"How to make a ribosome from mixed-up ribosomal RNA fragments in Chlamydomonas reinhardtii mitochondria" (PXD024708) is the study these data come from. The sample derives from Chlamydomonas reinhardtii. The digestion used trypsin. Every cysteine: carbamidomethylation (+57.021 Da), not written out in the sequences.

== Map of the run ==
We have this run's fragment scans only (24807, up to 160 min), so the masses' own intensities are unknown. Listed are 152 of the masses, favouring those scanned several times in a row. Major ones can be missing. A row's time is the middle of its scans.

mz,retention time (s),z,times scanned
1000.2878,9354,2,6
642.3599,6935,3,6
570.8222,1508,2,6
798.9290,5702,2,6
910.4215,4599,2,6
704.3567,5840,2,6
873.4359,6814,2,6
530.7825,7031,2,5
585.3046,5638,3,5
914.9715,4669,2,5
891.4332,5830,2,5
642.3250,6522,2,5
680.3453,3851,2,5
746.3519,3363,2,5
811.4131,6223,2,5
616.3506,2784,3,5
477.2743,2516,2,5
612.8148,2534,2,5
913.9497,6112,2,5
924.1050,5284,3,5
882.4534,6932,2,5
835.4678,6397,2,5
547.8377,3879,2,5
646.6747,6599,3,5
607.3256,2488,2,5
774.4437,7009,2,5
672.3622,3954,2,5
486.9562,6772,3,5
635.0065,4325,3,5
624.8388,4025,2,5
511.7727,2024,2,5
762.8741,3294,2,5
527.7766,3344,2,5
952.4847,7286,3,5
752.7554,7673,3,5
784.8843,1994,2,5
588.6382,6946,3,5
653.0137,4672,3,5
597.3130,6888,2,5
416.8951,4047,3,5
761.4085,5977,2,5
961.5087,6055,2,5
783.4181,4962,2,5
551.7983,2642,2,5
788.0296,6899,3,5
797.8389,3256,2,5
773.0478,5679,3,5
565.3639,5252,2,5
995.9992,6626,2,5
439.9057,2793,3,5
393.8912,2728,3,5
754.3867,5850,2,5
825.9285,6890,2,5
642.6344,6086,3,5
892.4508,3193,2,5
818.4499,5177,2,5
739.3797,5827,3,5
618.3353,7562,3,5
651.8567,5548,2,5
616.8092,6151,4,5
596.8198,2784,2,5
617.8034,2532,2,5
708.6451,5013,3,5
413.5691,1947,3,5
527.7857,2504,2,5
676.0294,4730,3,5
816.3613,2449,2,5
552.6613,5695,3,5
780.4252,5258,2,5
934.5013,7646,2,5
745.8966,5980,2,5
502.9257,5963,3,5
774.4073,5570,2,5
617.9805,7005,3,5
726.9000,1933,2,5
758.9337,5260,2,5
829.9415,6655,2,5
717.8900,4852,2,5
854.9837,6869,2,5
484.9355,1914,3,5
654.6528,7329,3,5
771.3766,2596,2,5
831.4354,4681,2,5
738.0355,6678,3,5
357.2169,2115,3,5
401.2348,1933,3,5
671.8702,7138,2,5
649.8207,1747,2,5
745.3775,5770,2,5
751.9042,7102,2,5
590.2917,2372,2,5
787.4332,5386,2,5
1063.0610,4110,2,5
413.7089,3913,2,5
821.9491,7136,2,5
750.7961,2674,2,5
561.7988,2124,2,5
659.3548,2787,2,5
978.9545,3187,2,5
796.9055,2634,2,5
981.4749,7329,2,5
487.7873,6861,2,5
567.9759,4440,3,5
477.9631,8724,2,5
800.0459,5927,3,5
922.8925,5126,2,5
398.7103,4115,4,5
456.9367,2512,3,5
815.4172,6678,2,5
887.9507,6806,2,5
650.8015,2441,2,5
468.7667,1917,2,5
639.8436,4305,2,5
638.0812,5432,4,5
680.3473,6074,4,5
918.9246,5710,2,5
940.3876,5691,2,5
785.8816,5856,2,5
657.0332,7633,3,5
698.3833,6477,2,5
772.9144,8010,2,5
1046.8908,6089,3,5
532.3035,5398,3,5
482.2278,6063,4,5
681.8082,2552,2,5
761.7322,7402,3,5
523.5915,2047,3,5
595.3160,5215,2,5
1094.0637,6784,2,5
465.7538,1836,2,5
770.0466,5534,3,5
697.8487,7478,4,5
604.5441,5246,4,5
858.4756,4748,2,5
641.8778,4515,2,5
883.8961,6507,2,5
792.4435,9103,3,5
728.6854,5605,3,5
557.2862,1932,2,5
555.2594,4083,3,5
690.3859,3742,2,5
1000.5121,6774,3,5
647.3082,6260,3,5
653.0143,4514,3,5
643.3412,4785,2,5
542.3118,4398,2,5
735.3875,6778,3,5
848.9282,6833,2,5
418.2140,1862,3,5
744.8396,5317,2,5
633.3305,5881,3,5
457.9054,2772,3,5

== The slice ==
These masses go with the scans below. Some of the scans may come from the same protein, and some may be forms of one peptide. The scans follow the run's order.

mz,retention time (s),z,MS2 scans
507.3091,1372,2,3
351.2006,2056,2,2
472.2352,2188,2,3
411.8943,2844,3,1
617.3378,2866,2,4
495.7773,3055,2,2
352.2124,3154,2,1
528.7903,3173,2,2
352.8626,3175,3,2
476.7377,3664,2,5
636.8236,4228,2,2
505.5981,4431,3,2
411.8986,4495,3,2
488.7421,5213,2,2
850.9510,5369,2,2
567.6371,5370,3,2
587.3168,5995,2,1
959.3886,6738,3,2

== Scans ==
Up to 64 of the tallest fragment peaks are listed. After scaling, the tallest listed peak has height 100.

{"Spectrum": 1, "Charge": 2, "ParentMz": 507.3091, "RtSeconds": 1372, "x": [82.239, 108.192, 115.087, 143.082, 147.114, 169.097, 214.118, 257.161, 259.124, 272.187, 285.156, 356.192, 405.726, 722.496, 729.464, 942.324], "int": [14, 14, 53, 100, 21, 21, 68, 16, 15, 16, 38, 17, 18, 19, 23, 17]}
Annotation:
m/z 115.087: a2
m/z 143.082: b2
m/z 147.114: y1
m/z 214.118: b3
m/z 257.161: a4
m/z 285.156: b4
m/z 356.192: b5
m/z 729.464: y6
Sequence: AAAAAELLRK
Assignment confidence: near certain
From: Uncharacterized protein (CHLRE_01g022681v5, A0A2K3E6C9)

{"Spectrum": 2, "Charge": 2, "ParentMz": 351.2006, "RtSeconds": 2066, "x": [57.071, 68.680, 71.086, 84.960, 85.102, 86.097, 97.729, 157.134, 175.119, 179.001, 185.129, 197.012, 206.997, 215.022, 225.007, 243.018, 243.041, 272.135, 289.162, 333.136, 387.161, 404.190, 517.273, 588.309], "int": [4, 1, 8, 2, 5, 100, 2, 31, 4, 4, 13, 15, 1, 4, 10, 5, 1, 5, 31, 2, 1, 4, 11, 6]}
Annotation:
m/z 86.097: immonium L/I
m/z 157.134: a2
m/z 175.119: y1
m/z 185.129: b2
m/z 272.135: y3-NH3
m/z 289.162: y3
m/z 387.161: y4-NH3
m/z 404.190: y4
m/z 517.273: y5
m/z 588.309: y6
Sequence: LALDGGR
Assignment confidence: very likely
From: Uncharacterized protein (CHLRE_16g679700v5, A0A2K3CV68)

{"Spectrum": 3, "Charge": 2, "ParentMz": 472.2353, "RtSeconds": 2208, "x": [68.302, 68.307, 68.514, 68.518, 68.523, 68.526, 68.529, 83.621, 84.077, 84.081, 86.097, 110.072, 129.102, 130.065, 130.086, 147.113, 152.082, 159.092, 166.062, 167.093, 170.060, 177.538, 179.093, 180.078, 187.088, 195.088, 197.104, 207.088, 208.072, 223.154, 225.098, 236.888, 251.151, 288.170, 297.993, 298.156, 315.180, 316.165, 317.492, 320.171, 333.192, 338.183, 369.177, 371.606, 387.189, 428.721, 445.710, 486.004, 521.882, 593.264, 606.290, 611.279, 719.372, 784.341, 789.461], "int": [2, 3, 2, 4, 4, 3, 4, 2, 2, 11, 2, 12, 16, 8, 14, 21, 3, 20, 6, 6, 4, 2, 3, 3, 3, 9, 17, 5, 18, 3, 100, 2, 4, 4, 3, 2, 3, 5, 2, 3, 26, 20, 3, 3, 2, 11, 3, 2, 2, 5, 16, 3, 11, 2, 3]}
Annotation:
m/z 84.081: immonium K-NH3
m/z 86.097: immonium L/I
m/z 110.072: immonium H
m/z 129.102: y1-H2O
m/z 130.086: y1-NH3
m/z 147.113: y1
m/z 159.092: immonium W
m/z 197.104: a2
m/z 207.088: b2-H2O
m/z 223.154: internal HL-CO
m/z 225.098: b2
m/z 251.151: internal HL
m/z 315.180: y2-H2O
m/z 316.165: y2-NH3
m/z 320.171: b3-H2O
m/z 333.192: y2
m/z 338.183: b3
m/z 387.189: internal LGSE
m/z 428.721: y7²⁺
m/z 593.264: b6-H2O
m/z 606.290: y5
m/z 611.279: b6
m/z 719.372: y6
Sequence: SHLGSEWK
Assignment confidence: near certain
From: Uncharacterized protein (CHLRE_12g504200v5, A8IJQ4)

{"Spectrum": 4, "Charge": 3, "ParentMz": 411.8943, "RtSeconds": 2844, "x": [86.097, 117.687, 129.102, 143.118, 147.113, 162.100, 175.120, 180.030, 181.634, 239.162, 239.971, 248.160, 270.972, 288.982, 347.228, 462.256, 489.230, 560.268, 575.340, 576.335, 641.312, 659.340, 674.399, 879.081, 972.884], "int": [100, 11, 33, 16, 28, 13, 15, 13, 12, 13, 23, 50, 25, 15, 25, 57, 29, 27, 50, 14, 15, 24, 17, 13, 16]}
Annotation:
m/z 86.097: immonium L/I
m/z 129.102: y1-H2O
m/z 147.113: y1
m/z 248.160: y2
m/z 347.228: y3
m/z 462.256: y4
m/z 489.230: b5
m/z 560.268: b6
m/z 575.340: y5
m/z 659.340: b7
Sequence: DKSSAAVIDVTK
Assignment confidence: near certain
From: Large ribosomal subunit protein uL15/eL18 domain-containing protein (CHLRE_02g115200v5, A8I2T0)

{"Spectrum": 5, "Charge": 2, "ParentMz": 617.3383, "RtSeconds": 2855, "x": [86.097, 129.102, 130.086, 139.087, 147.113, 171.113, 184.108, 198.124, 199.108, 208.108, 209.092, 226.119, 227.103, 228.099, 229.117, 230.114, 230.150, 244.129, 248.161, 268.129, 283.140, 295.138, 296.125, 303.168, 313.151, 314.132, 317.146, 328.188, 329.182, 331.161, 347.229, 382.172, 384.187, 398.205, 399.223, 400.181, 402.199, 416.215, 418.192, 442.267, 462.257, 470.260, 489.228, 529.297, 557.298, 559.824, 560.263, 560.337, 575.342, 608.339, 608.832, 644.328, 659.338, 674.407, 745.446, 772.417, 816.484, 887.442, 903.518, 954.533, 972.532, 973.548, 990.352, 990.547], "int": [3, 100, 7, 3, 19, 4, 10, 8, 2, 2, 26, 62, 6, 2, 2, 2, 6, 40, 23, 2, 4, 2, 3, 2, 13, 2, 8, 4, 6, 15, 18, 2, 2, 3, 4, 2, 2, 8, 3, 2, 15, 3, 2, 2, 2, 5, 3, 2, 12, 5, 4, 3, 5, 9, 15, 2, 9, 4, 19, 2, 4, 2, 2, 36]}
Same neutral mass as scan 4, in a different charge state and at about the same time. Shared peaks include scan 4's b5, b6, b7, y1, y2, y3, y4 and y5.
Annotation:
m/z 86.097: immonium L/I
m/z 129.102: y1-H2O
m/z 130.086: y1-NH3
m/z 147.113: y1
m/z 171.113: internal AV
m/z 226.119: b2-H2O
m/z 227.103: b2-NH3
m/z 229.117: internal ID
m/z 230.114: internal SAA
m/z 230.150: y2-H2O
m/z 244.129: b2
m/z 248.161: y2
m/z 303.168: a3
m/z 313.151: b3-H2O
m/z 314.132: b3-NH3
m/z 317.146: internal SSAA
m/z 328.188: internal VID
m/z 329.182: internal SAAV
m/z 331.161: b3
m/z 347.229: y3
m/z 399.223: internal AVID
m/z 400.181: b4-H2O
m/z 418.192: b4
m/z 462.257: y4
m/z 489.228: b5
m/z 559.824: y11²⁺
m/z 560.263: b6
m/z 575.342: y5
m/z 608.339: precursor-H2O²⁺
m/z 659.338: b7
m/z 674.407: y6
m/z 745.446: y7
m/z 772.417: b8
m/z 816.484: y8
m/z 887.442: b9
m/z 903.518: y9
m/z 972.532: y10-H2O
m/z 990.547: y10
Sequence: DKSSAAVIDVTK
Assignment confidence: near certain
From: Large ribosomal subunit protein uL15/eL18 domain-containing protein (CHLRE_02g115200v5, A8I2T0)

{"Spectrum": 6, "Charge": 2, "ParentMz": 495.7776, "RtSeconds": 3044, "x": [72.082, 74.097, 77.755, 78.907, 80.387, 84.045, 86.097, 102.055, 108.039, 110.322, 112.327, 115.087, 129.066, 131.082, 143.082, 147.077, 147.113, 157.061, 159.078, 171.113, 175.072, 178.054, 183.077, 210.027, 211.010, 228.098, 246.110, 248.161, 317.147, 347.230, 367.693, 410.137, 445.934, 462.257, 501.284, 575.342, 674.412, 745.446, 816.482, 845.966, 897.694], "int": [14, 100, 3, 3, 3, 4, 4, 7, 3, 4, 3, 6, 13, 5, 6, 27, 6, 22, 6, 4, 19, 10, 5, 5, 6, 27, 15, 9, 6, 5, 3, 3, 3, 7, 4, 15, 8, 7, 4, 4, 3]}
Against scan 4, this peptide measures about 243.12 Da lighter. Shared peaks include that scan's y1, y2, y3, y4 and y5. Moved by the same mass: that scan's b5 to 246.110 (b3 here), b6 to 317.147 (b4 here).
Annotation:
m/z 72.082: immonium V
m/z 86.097: immonium L/I
m/z 115.087: internal AA-CO
m/z 131.082: internal SA-CO
m/z 143.082: internal AA
m/z 147.077: a2
m/z 147.113: y1
m/z 157.061: b2-H2O
m/z 159.078: internal SA
m/z 171.113: internal AV
m/z 175.072: b2
m/z 228.098: b3-H2O
m/z 246.110: b3
m/z 248.161: y2
m/z 317.147: b4
m/z 347.230: y3
m/z 462.257: y4
m/z 575.342: y5
m/z 674.412: y6
m/z 745.446: y7
m/z 816.482: y8
Sequence: SSAAVIDVTK
Assignment confidence: near certain
From: Large ribosomal subunit protein uL15/eL18 domain-containing protein (CHLRE_02g115200v5, A8I2T0)

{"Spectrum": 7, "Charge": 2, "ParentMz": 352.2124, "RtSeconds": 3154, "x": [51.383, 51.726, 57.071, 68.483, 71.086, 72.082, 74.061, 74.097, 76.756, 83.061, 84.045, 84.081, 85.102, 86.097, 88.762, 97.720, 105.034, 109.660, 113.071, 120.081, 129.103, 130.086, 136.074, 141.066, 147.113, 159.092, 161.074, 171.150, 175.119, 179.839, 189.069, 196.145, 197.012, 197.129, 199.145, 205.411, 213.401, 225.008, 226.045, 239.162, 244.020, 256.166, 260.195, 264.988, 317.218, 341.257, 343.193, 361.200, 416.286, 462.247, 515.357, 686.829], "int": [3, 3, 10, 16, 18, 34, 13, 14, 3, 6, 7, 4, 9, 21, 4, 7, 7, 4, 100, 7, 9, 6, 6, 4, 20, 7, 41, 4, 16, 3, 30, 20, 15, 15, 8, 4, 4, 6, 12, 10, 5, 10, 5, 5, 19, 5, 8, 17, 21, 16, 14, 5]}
Annotation:
m/z 72.082: immonium V
m/z 84.081: immonium K-NH3
m/z 129.103: y1-H2O
m/z 130.086: y1-NH3
m/z 147.113: y1
m/z 161.074: a2
m/z 189.069: b2
m/z 317.218: y3
m/z 416.286: y4
m/z 515.357: y5
Sequence: GMVVAVK
Assignment confidence: toss-up
From: Protein kinase domain-containing protein (CHLRE_12g552150v5, A0A2K3D627), if the peptide is right

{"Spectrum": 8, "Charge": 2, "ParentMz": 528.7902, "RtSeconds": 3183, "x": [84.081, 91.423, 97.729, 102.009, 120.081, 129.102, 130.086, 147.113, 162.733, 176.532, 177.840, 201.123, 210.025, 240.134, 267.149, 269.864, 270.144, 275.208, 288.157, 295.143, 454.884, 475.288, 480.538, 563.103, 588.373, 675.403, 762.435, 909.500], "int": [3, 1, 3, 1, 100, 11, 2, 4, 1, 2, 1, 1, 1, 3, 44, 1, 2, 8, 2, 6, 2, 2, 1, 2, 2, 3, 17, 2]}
Annotation:
m/z 84.081: immonium K-NH3
m/z 120.081: immonium F
m/z 129.102: y1-H2O
m/z 130.086: y1-NH3
m/z 147.113: y1
m/z 201.123: internal SL
m/z 267.149: a2
m/z 270.144: internal SSL-H2O
m/z 275.208: y2
m/z 288.157: internal SSL
m/z 295.143: b2
m/z 475.288: y4
m/z 588.373: y5
m/z 675.403: y6
m/z 762.435: y7
m/z 909.500: y8
Sequence: FFSSLAEKK
Assignment confidence: near certain
From: Large ribosomal subunit protein uL15/eL18 domain-containing protein (CHLRE_02g115200v5, A8I2T0)

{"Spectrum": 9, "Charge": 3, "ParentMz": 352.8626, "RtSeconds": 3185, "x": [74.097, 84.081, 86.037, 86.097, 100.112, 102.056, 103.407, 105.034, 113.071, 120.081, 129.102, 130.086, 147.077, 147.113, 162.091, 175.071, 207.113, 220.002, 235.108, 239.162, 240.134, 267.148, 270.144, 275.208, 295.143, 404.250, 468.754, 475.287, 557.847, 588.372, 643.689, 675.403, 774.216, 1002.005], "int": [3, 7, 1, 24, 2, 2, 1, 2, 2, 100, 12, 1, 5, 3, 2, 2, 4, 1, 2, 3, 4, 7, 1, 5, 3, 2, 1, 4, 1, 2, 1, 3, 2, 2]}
Same neutral mass as scan 8, in a different charge state and at about the same time. Recurring here: that scan's b2, y1, y2, y4, y5 and y6.
Annotation:
m/z 84.081: immonium K-NH3
m/z 86.097: immonium L/I
m/z 102.056: immonium E
m/z 120.081: immonium F
m/z 129.102: y1-H2O
m/z 130.086: y1-NH3
m/z 147.077: internal SS-CO
m/z 147.113: y1
m/z 175.071: internal SS
m/z 207.113: internal FS-CO
m/z 235.108: internal FS
m/z 267.148: a2
m/z 275.208: y2
m/z 295.143: b2
m/z 404.250: y3
m/z 475.287: y4
m/z 588.372: y5
m/z 675.403: y6
Sequence: FFSSLAEKK
Assignment confidence: near certain
From: Large ribosomal subunit protein uL15/eL18 domain-containing protein (CHLRE_02g115200v5, A8I2T0)

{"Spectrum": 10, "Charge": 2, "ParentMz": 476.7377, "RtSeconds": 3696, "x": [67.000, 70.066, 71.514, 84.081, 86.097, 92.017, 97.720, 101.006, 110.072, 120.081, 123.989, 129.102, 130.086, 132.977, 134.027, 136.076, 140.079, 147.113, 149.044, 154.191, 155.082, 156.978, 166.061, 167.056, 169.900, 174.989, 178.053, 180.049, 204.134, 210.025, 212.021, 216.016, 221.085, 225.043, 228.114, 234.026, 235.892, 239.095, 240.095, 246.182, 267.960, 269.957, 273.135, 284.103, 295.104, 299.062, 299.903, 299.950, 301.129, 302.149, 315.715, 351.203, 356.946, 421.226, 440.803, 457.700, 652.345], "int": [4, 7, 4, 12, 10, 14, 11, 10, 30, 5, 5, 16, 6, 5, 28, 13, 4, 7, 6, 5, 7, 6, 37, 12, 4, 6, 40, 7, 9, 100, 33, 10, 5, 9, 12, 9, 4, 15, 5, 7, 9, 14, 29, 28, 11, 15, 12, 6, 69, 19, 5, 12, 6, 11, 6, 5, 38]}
Annotation:
m/z 70.066: immonium P
m/z 84.081: immonium K-NH3
m/z 110.072: immonium H
m/z 120.081: immonium F
m/z 129.102: y1-H2O
m/z 130.086: y1-NH3
m/z 136.076: immonium Y
m/z 147.113: y1
m/z 204.134: y2
m/z 273.135: a2
m/z 301.129: b2
m/z 302.149: internal PGF
m/z 351.203: y3
m/z 652.345: y6
Sequence: YHPGFFGK
Assignment confidence: very likely
From: Large ribosomal subunit protein uL15/eL18 domain-containing protein (CHLRE_02g115200v5, A8I2T0)

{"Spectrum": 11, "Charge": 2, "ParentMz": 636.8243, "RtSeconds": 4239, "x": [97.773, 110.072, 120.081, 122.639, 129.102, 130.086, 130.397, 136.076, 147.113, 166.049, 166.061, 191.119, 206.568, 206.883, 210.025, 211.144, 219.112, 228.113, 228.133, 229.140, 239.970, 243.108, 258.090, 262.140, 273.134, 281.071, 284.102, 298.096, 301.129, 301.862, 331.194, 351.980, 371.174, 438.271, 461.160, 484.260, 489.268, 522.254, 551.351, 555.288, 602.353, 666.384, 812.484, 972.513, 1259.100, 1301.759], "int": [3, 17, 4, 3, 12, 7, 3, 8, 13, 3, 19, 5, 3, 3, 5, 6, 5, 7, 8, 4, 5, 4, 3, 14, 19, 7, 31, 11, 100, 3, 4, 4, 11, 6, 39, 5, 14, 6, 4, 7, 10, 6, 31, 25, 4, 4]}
Annotation:
m/z 110.072: immonium H
m/z 129.102: y1-H2O
m/z 130.086: y1-NH3
m/z 136.076: immonium Y
m/z 147.113: y1
m/z 211.144: internal PI
m/z 228.133: internal IN
m/z 258.090: internal CP
m/z 262.140: y2
m/z 273.134: a2
m/z 298.096: internal HC
m/z 301.129: b2
m/z 371.174: internal CPI
m/z 438.271: internal PIIN
m/z 461.160: b3
m/z 484.260: internal CPII
m/z 489.268: y4
m/z 555.288: y9²⁺
m/z 602.353: y5
m/z 666.384: internal PIINLD
m/z 812.484: y7
m/z 972.513: y8
Sequence: YHCPIINLDK
Assignment confidence: near certain
From: Large ribosomal subunit protein uL15/eL18 domain-containing protein (CHLRE_02g115200v5, A8I2T0)

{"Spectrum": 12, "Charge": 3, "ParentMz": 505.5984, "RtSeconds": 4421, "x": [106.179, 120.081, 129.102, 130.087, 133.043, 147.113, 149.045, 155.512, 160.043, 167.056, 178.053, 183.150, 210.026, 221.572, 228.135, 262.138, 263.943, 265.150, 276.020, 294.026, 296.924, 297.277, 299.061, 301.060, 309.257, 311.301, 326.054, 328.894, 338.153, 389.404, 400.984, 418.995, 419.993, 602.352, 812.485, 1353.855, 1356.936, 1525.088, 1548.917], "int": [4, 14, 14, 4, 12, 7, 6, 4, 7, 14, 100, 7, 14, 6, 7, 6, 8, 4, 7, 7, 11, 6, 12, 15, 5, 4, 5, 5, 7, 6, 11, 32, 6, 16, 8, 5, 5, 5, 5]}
Compared with scan 11, the neutral mass is about 242.14 Da heavier. Shared peaks include scan 11's y1, y2, y5 and y7.
Annotation:
m/z 129.102: y1-H2O
m/z 130.087: y1-NH3
m/z 133.043: immonium C(cam)
m/z 147.113: y1
m/z 262.138: y2
m/z 602.352: y5
m/z 812.485: y7
Sequence: NKYHCPIINLDK
Assignment confidence: very likely
From: Large ribosomal subunit protein uL15/eL18 domain-containing protein (CHLRE_02g115200v5, A8I2T0)

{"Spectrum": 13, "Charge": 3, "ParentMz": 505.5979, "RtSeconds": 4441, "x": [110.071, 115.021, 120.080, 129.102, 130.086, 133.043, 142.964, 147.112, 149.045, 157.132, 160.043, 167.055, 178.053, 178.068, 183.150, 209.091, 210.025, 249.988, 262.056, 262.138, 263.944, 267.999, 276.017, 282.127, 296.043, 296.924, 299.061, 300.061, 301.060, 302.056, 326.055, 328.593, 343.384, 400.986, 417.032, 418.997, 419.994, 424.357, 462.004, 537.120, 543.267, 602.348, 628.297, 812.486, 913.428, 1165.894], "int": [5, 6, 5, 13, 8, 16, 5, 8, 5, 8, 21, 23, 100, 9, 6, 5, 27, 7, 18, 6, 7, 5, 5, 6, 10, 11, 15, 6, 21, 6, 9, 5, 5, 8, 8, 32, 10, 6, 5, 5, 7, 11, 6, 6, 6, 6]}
Same precursor as scan 12 and at about the same time. Shared peaks include scan 12's y1, y2, y5 and y7.
Annotation:
m/z 110.071: immonium H
m/z 129.102: y1-H2O
m/z 130.086: y1-NH3
m/z 133.043: immonium C(cam)
m/z 147.112: y1
m/z 262.138: y2
m/z 543.267: b4
m/z 602.348: y5
m/z 812.486: y7
m/z 913.428: b7
Sequence: NKYHCPIINLDK
Assignment confidence: very likely
From: Large ribosomal subunit protein uL15/eL18 domain-containing protein (CHLRE_02g115200v5, A8I2T0)

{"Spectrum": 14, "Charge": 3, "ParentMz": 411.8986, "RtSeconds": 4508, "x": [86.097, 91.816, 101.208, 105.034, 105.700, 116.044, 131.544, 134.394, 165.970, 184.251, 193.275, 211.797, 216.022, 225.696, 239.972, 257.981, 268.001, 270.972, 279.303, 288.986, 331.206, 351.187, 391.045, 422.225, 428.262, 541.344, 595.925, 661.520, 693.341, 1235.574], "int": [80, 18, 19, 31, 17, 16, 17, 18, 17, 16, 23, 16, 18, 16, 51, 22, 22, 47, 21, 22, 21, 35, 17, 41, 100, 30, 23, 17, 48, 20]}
Annotation:
m/z 86.097: immonium L/I
m/z 331.206: y3
m/z 351.187: b3
m/z 422.225: b4
m/z 428.262: y4
m/z 541.344: y5
m/z 693.341: b7
Sequence: RGHAVGDIPGVR
Assignment confidence: very likely
From: Uncharacterized protein (CHLRE_12g504200v5, A8IJQ4)

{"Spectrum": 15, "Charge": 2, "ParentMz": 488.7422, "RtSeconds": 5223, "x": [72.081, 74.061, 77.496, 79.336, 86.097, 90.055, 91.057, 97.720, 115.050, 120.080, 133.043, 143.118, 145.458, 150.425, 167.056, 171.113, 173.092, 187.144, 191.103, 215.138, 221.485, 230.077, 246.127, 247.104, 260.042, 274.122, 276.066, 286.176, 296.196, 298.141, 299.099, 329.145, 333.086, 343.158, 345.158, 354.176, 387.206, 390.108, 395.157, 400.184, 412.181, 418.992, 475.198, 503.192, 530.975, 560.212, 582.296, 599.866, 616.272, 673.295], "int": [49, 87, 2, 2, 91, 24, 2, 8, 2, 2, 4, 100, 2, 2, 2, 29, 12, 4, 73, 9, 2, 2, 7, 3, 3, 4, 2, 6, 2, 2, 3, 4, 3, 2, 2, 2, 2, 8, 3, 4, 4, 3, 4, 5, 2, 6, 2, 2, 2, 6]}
Annotation:
m/z 72.081: immonium V
m/z 74.061: immonium T
m/z 86.097: immonium L/I
m/z 90.055: y1
m/z 91.057: y1+i
m/z 115.050: internal GG
m/z 133.043: immonium C(cam)
m/z 143.118: a2
m/z 171.113: b2
m/z 173.092: y2-H2O
m/z 187.144: internal LT-CO
m/z 191.103: y2
m/z 215.138: internal LT
m/z 230.077: internal GGD
m/z 246.127: internal CI-CO
m/z 274.122: internal CI
m/z 276.066: internal DC
m/z 286.176: y3-H2O
m/z 329.145: internal VGGD
m/z 333.086: internal GDC
m/z 387.206: internal CIL
m/z 390.108: internal GGDC
m/z 400.184: b5
m/z 560.212: b6
m/z 673.295: b7
Sequence: AVGGDCILTA
Assignment confidence: near certain
From: Large ribosomal subunit protein uL15/eL18 domain-containing protein (CHLRE_02g115200v5, A8I2T0)

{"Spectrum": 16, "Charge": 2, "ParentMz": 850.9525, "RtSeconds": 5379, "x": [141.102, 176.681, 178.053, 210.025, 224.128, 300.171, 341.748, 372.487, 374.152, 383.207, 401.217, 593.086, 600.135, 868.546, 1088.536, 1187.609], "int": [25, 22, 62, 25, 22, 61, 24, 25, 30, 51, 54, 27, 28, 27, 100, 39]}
Annotation:
m/z 300.171: b2
m/z 383.207: b3-H2O
m/z 401.217: b3
m/z 1088.536: y10
m/z 1187.609: y11
Sequence: LWTLVGEEAREQAAK
Assignment confidence: very likely
From: Large ribosomal subunit protein uL15/eL18 domain-containing protein (CHLRE_02g115200v5, A8I2T0)

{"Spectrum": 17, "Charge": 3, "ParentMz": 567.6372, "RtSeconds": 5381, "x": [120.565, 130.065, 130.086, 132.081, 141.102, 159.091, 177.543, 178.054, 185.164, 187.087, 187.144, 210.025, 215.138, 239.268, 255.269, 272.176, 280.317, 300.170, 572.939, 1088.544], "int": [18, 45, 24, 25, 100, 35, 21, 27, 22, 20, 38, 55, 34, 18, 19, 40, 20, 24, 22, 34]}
Annotation:
m/z 130.086: y1-NH3
m/z 159.091: immonium W
m/z 272.176: a2
m/z 300.170: b2
m/z 1088.544: y10
Sequence: LWTLVGEEAREQAAK
Assignment confidence: toss-up
From: Large ribosomal subunit protein uL15/eL18 domain-containing protein (CHLRE_02g115200v5, A8I2T0), if the peptide is right

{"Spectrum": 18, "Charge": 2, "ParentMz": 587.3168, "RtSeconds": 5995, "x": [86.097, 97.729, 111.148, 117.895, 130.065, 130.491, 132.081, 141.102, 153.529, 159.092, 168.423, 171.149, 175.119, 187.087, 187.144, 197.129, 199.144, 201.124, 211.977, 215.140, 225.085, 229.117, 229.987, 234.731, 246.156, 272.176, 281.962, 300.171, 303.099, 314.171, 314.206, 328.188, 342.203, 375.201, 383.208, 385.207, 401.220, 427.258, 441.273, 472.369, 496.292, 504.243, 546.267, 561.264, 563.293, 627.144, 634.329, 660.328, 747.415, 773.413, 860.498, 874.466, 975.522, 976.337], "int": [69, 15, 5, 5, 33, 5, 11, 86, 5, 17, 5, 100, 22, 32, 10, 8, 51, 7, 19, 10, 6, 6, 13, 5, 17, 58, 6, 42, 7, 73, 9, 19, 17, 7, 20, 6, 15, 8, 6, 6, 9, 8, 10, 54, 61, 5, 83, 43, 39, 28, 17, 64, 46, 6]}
Relative to scan 16, the neutral mass is about 527.27 Da lighter. Recurring here: that scan's b2 and b3. Moved by the same mass: that scan's y10 to 561.264 (y5 here), y11 to 660.328 (y6 here).
Annotation:
m/z 86.097: immonium L/I
m/z 159.092: immonium W
m/z 175.119: y1
m/z 246.156: y2
m/z 272.176: a2
m/z 300.171: b2
m/z 314.206: internal TLV
m/z 375.201: y3
m/z 383.208: b3-H2O
m/z 401.220: b3
m/z 496.292: b4-H2O
m/z 504.243: y4
m/z 561.264: y5
m/z 660.328: y6
m/z 773.413: y7
m/z 874.466: y8
Sequence: LWTLVGEEAR
Assignment confidence: near certain
From: Large ribosomal subunit protein uL15/eL18 domain-containing protein (CHLRE_02g115200v5, A8I2T0)
Further peaks fit a co-eluting peptide: VVDLLAPYQR (2+), giving b2 199.144, b3 314.171, b4 427.258, y4 563.293, y5 634.329, y6 747.415, y7 860.498, y8 975.522

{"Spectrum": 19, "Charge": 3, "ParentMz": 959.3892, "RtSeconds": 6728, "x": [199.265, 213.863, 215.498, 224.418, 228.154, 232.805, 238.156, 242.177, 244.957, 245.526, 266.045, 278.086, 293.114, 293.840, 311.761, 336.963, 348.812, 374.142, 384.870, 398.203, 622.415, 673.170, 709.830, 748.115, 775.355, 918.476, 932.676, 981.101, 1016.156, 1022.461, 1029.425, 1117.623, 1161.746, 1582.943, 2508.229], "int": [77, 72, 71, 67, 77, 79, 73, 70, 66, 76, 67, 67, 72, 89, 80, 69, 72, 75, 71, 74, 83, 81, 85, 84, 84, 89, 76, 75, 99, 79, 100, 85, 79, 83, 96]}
Annotation: -
Sequence: none found

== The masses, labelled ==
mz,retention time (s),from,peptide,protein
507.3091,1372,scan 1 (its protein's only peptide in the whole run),AAAAAELLRK,Uncharacterized protein (A0A2K3E6C9) (rests on one peptide)
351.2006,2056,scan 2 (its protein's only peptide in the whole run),LALDGGR,Uncharacterized protein (A0A2K3CV68) (rests on one peptide)
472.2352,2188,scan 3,SHLGSEWK,Uncharacterized protein (A8IJQ4)
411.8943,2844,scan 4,DKSSAAVIDVTK,Large ribosomal subunit protein uL15/eL18 domain-containing protein (A8I2T0)
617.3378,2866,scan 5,DKSSAAVIDVTK,Large ribosomal subunit protein uL15/eL18 domain-containing protein (A8I2T0)
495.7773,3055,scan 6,SSAAVIDVTK,Large ribosomal subunit protein uL15/eL18 domain-containing protein (A8I2T0)
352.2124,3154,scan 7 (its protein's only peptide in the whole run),GMVVAVK (uncertain),"Protein kinase domain-containing protein (A0A2K3D627), if the peptide is right (rests on one peptide)"
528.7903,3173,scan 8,FFSSLAEKK,Large ribosomal subunit protein uL15/eL18 domain-containing protein (A8I2T0)
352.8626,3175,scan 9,FFSSLAEKK,Large ribosomal subunit protein uL15/eL18 domain-containing protein (A8I2T0)
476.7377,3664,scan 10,YHPGFFGK,Large ribosomal subunit protein uL15/eL18 domain-containing protein (A8I2T0)
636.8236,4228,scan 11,YHCPIINLDK,Large ribosomal subunit protein uL15/eL18 domain-containing protein (A8I2T0)
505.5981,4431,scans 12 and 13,NKYHCPIINLDK,Large ribosomal subunit protein uL15/eL18 domain-containing protein (A8I2T0)
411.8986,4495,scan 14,RGHAVGDIPGVR,Uncharacterized protein (A8IJQ4)
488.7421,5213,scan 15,AVGGDCILTA,Large ribosomal subunit protein uL15/eL18 domain-containing protein (A8I2T0)
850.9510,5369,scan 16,LWTLVGEEAREQAAK,Large ribosomal subunit protein uL15/eL18 domain-containing protein (A8I2T0)
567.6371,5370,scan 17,LWTLVGEEAREQAAK (uncertain),"Large ribosomal subunit protein uL15/eL18 domain-containing protein (A8I2T0), if the peptide is right"
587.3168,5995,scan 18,LWTLVGEEAR,Large ribosomal subunit protein uL15/eL18 domain-containing protein (A8I2T0)
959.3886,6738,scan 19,unlabelled,-

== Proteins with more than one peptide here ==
- Scans 3 and 14: 2 peptides of Uncharacterized protein (CHLRE_12g504200v5, A8IJQ4). These scans cover residues 30-37 and 107-118 of its 142 residues.
- Scans 4, 5, 6, 8, 9, 10, 11, 12, 13, 15, 16 and 18: 9 peptides of Large ribosomal subunit protein uL15/eL18 domain-containing protein (CHLRE_02g115200v5, A8I2T0). These scans cover residues 48-55, 66-104, 127-135 and 138-147 of its 147 residues. Scan 17 may belong here too.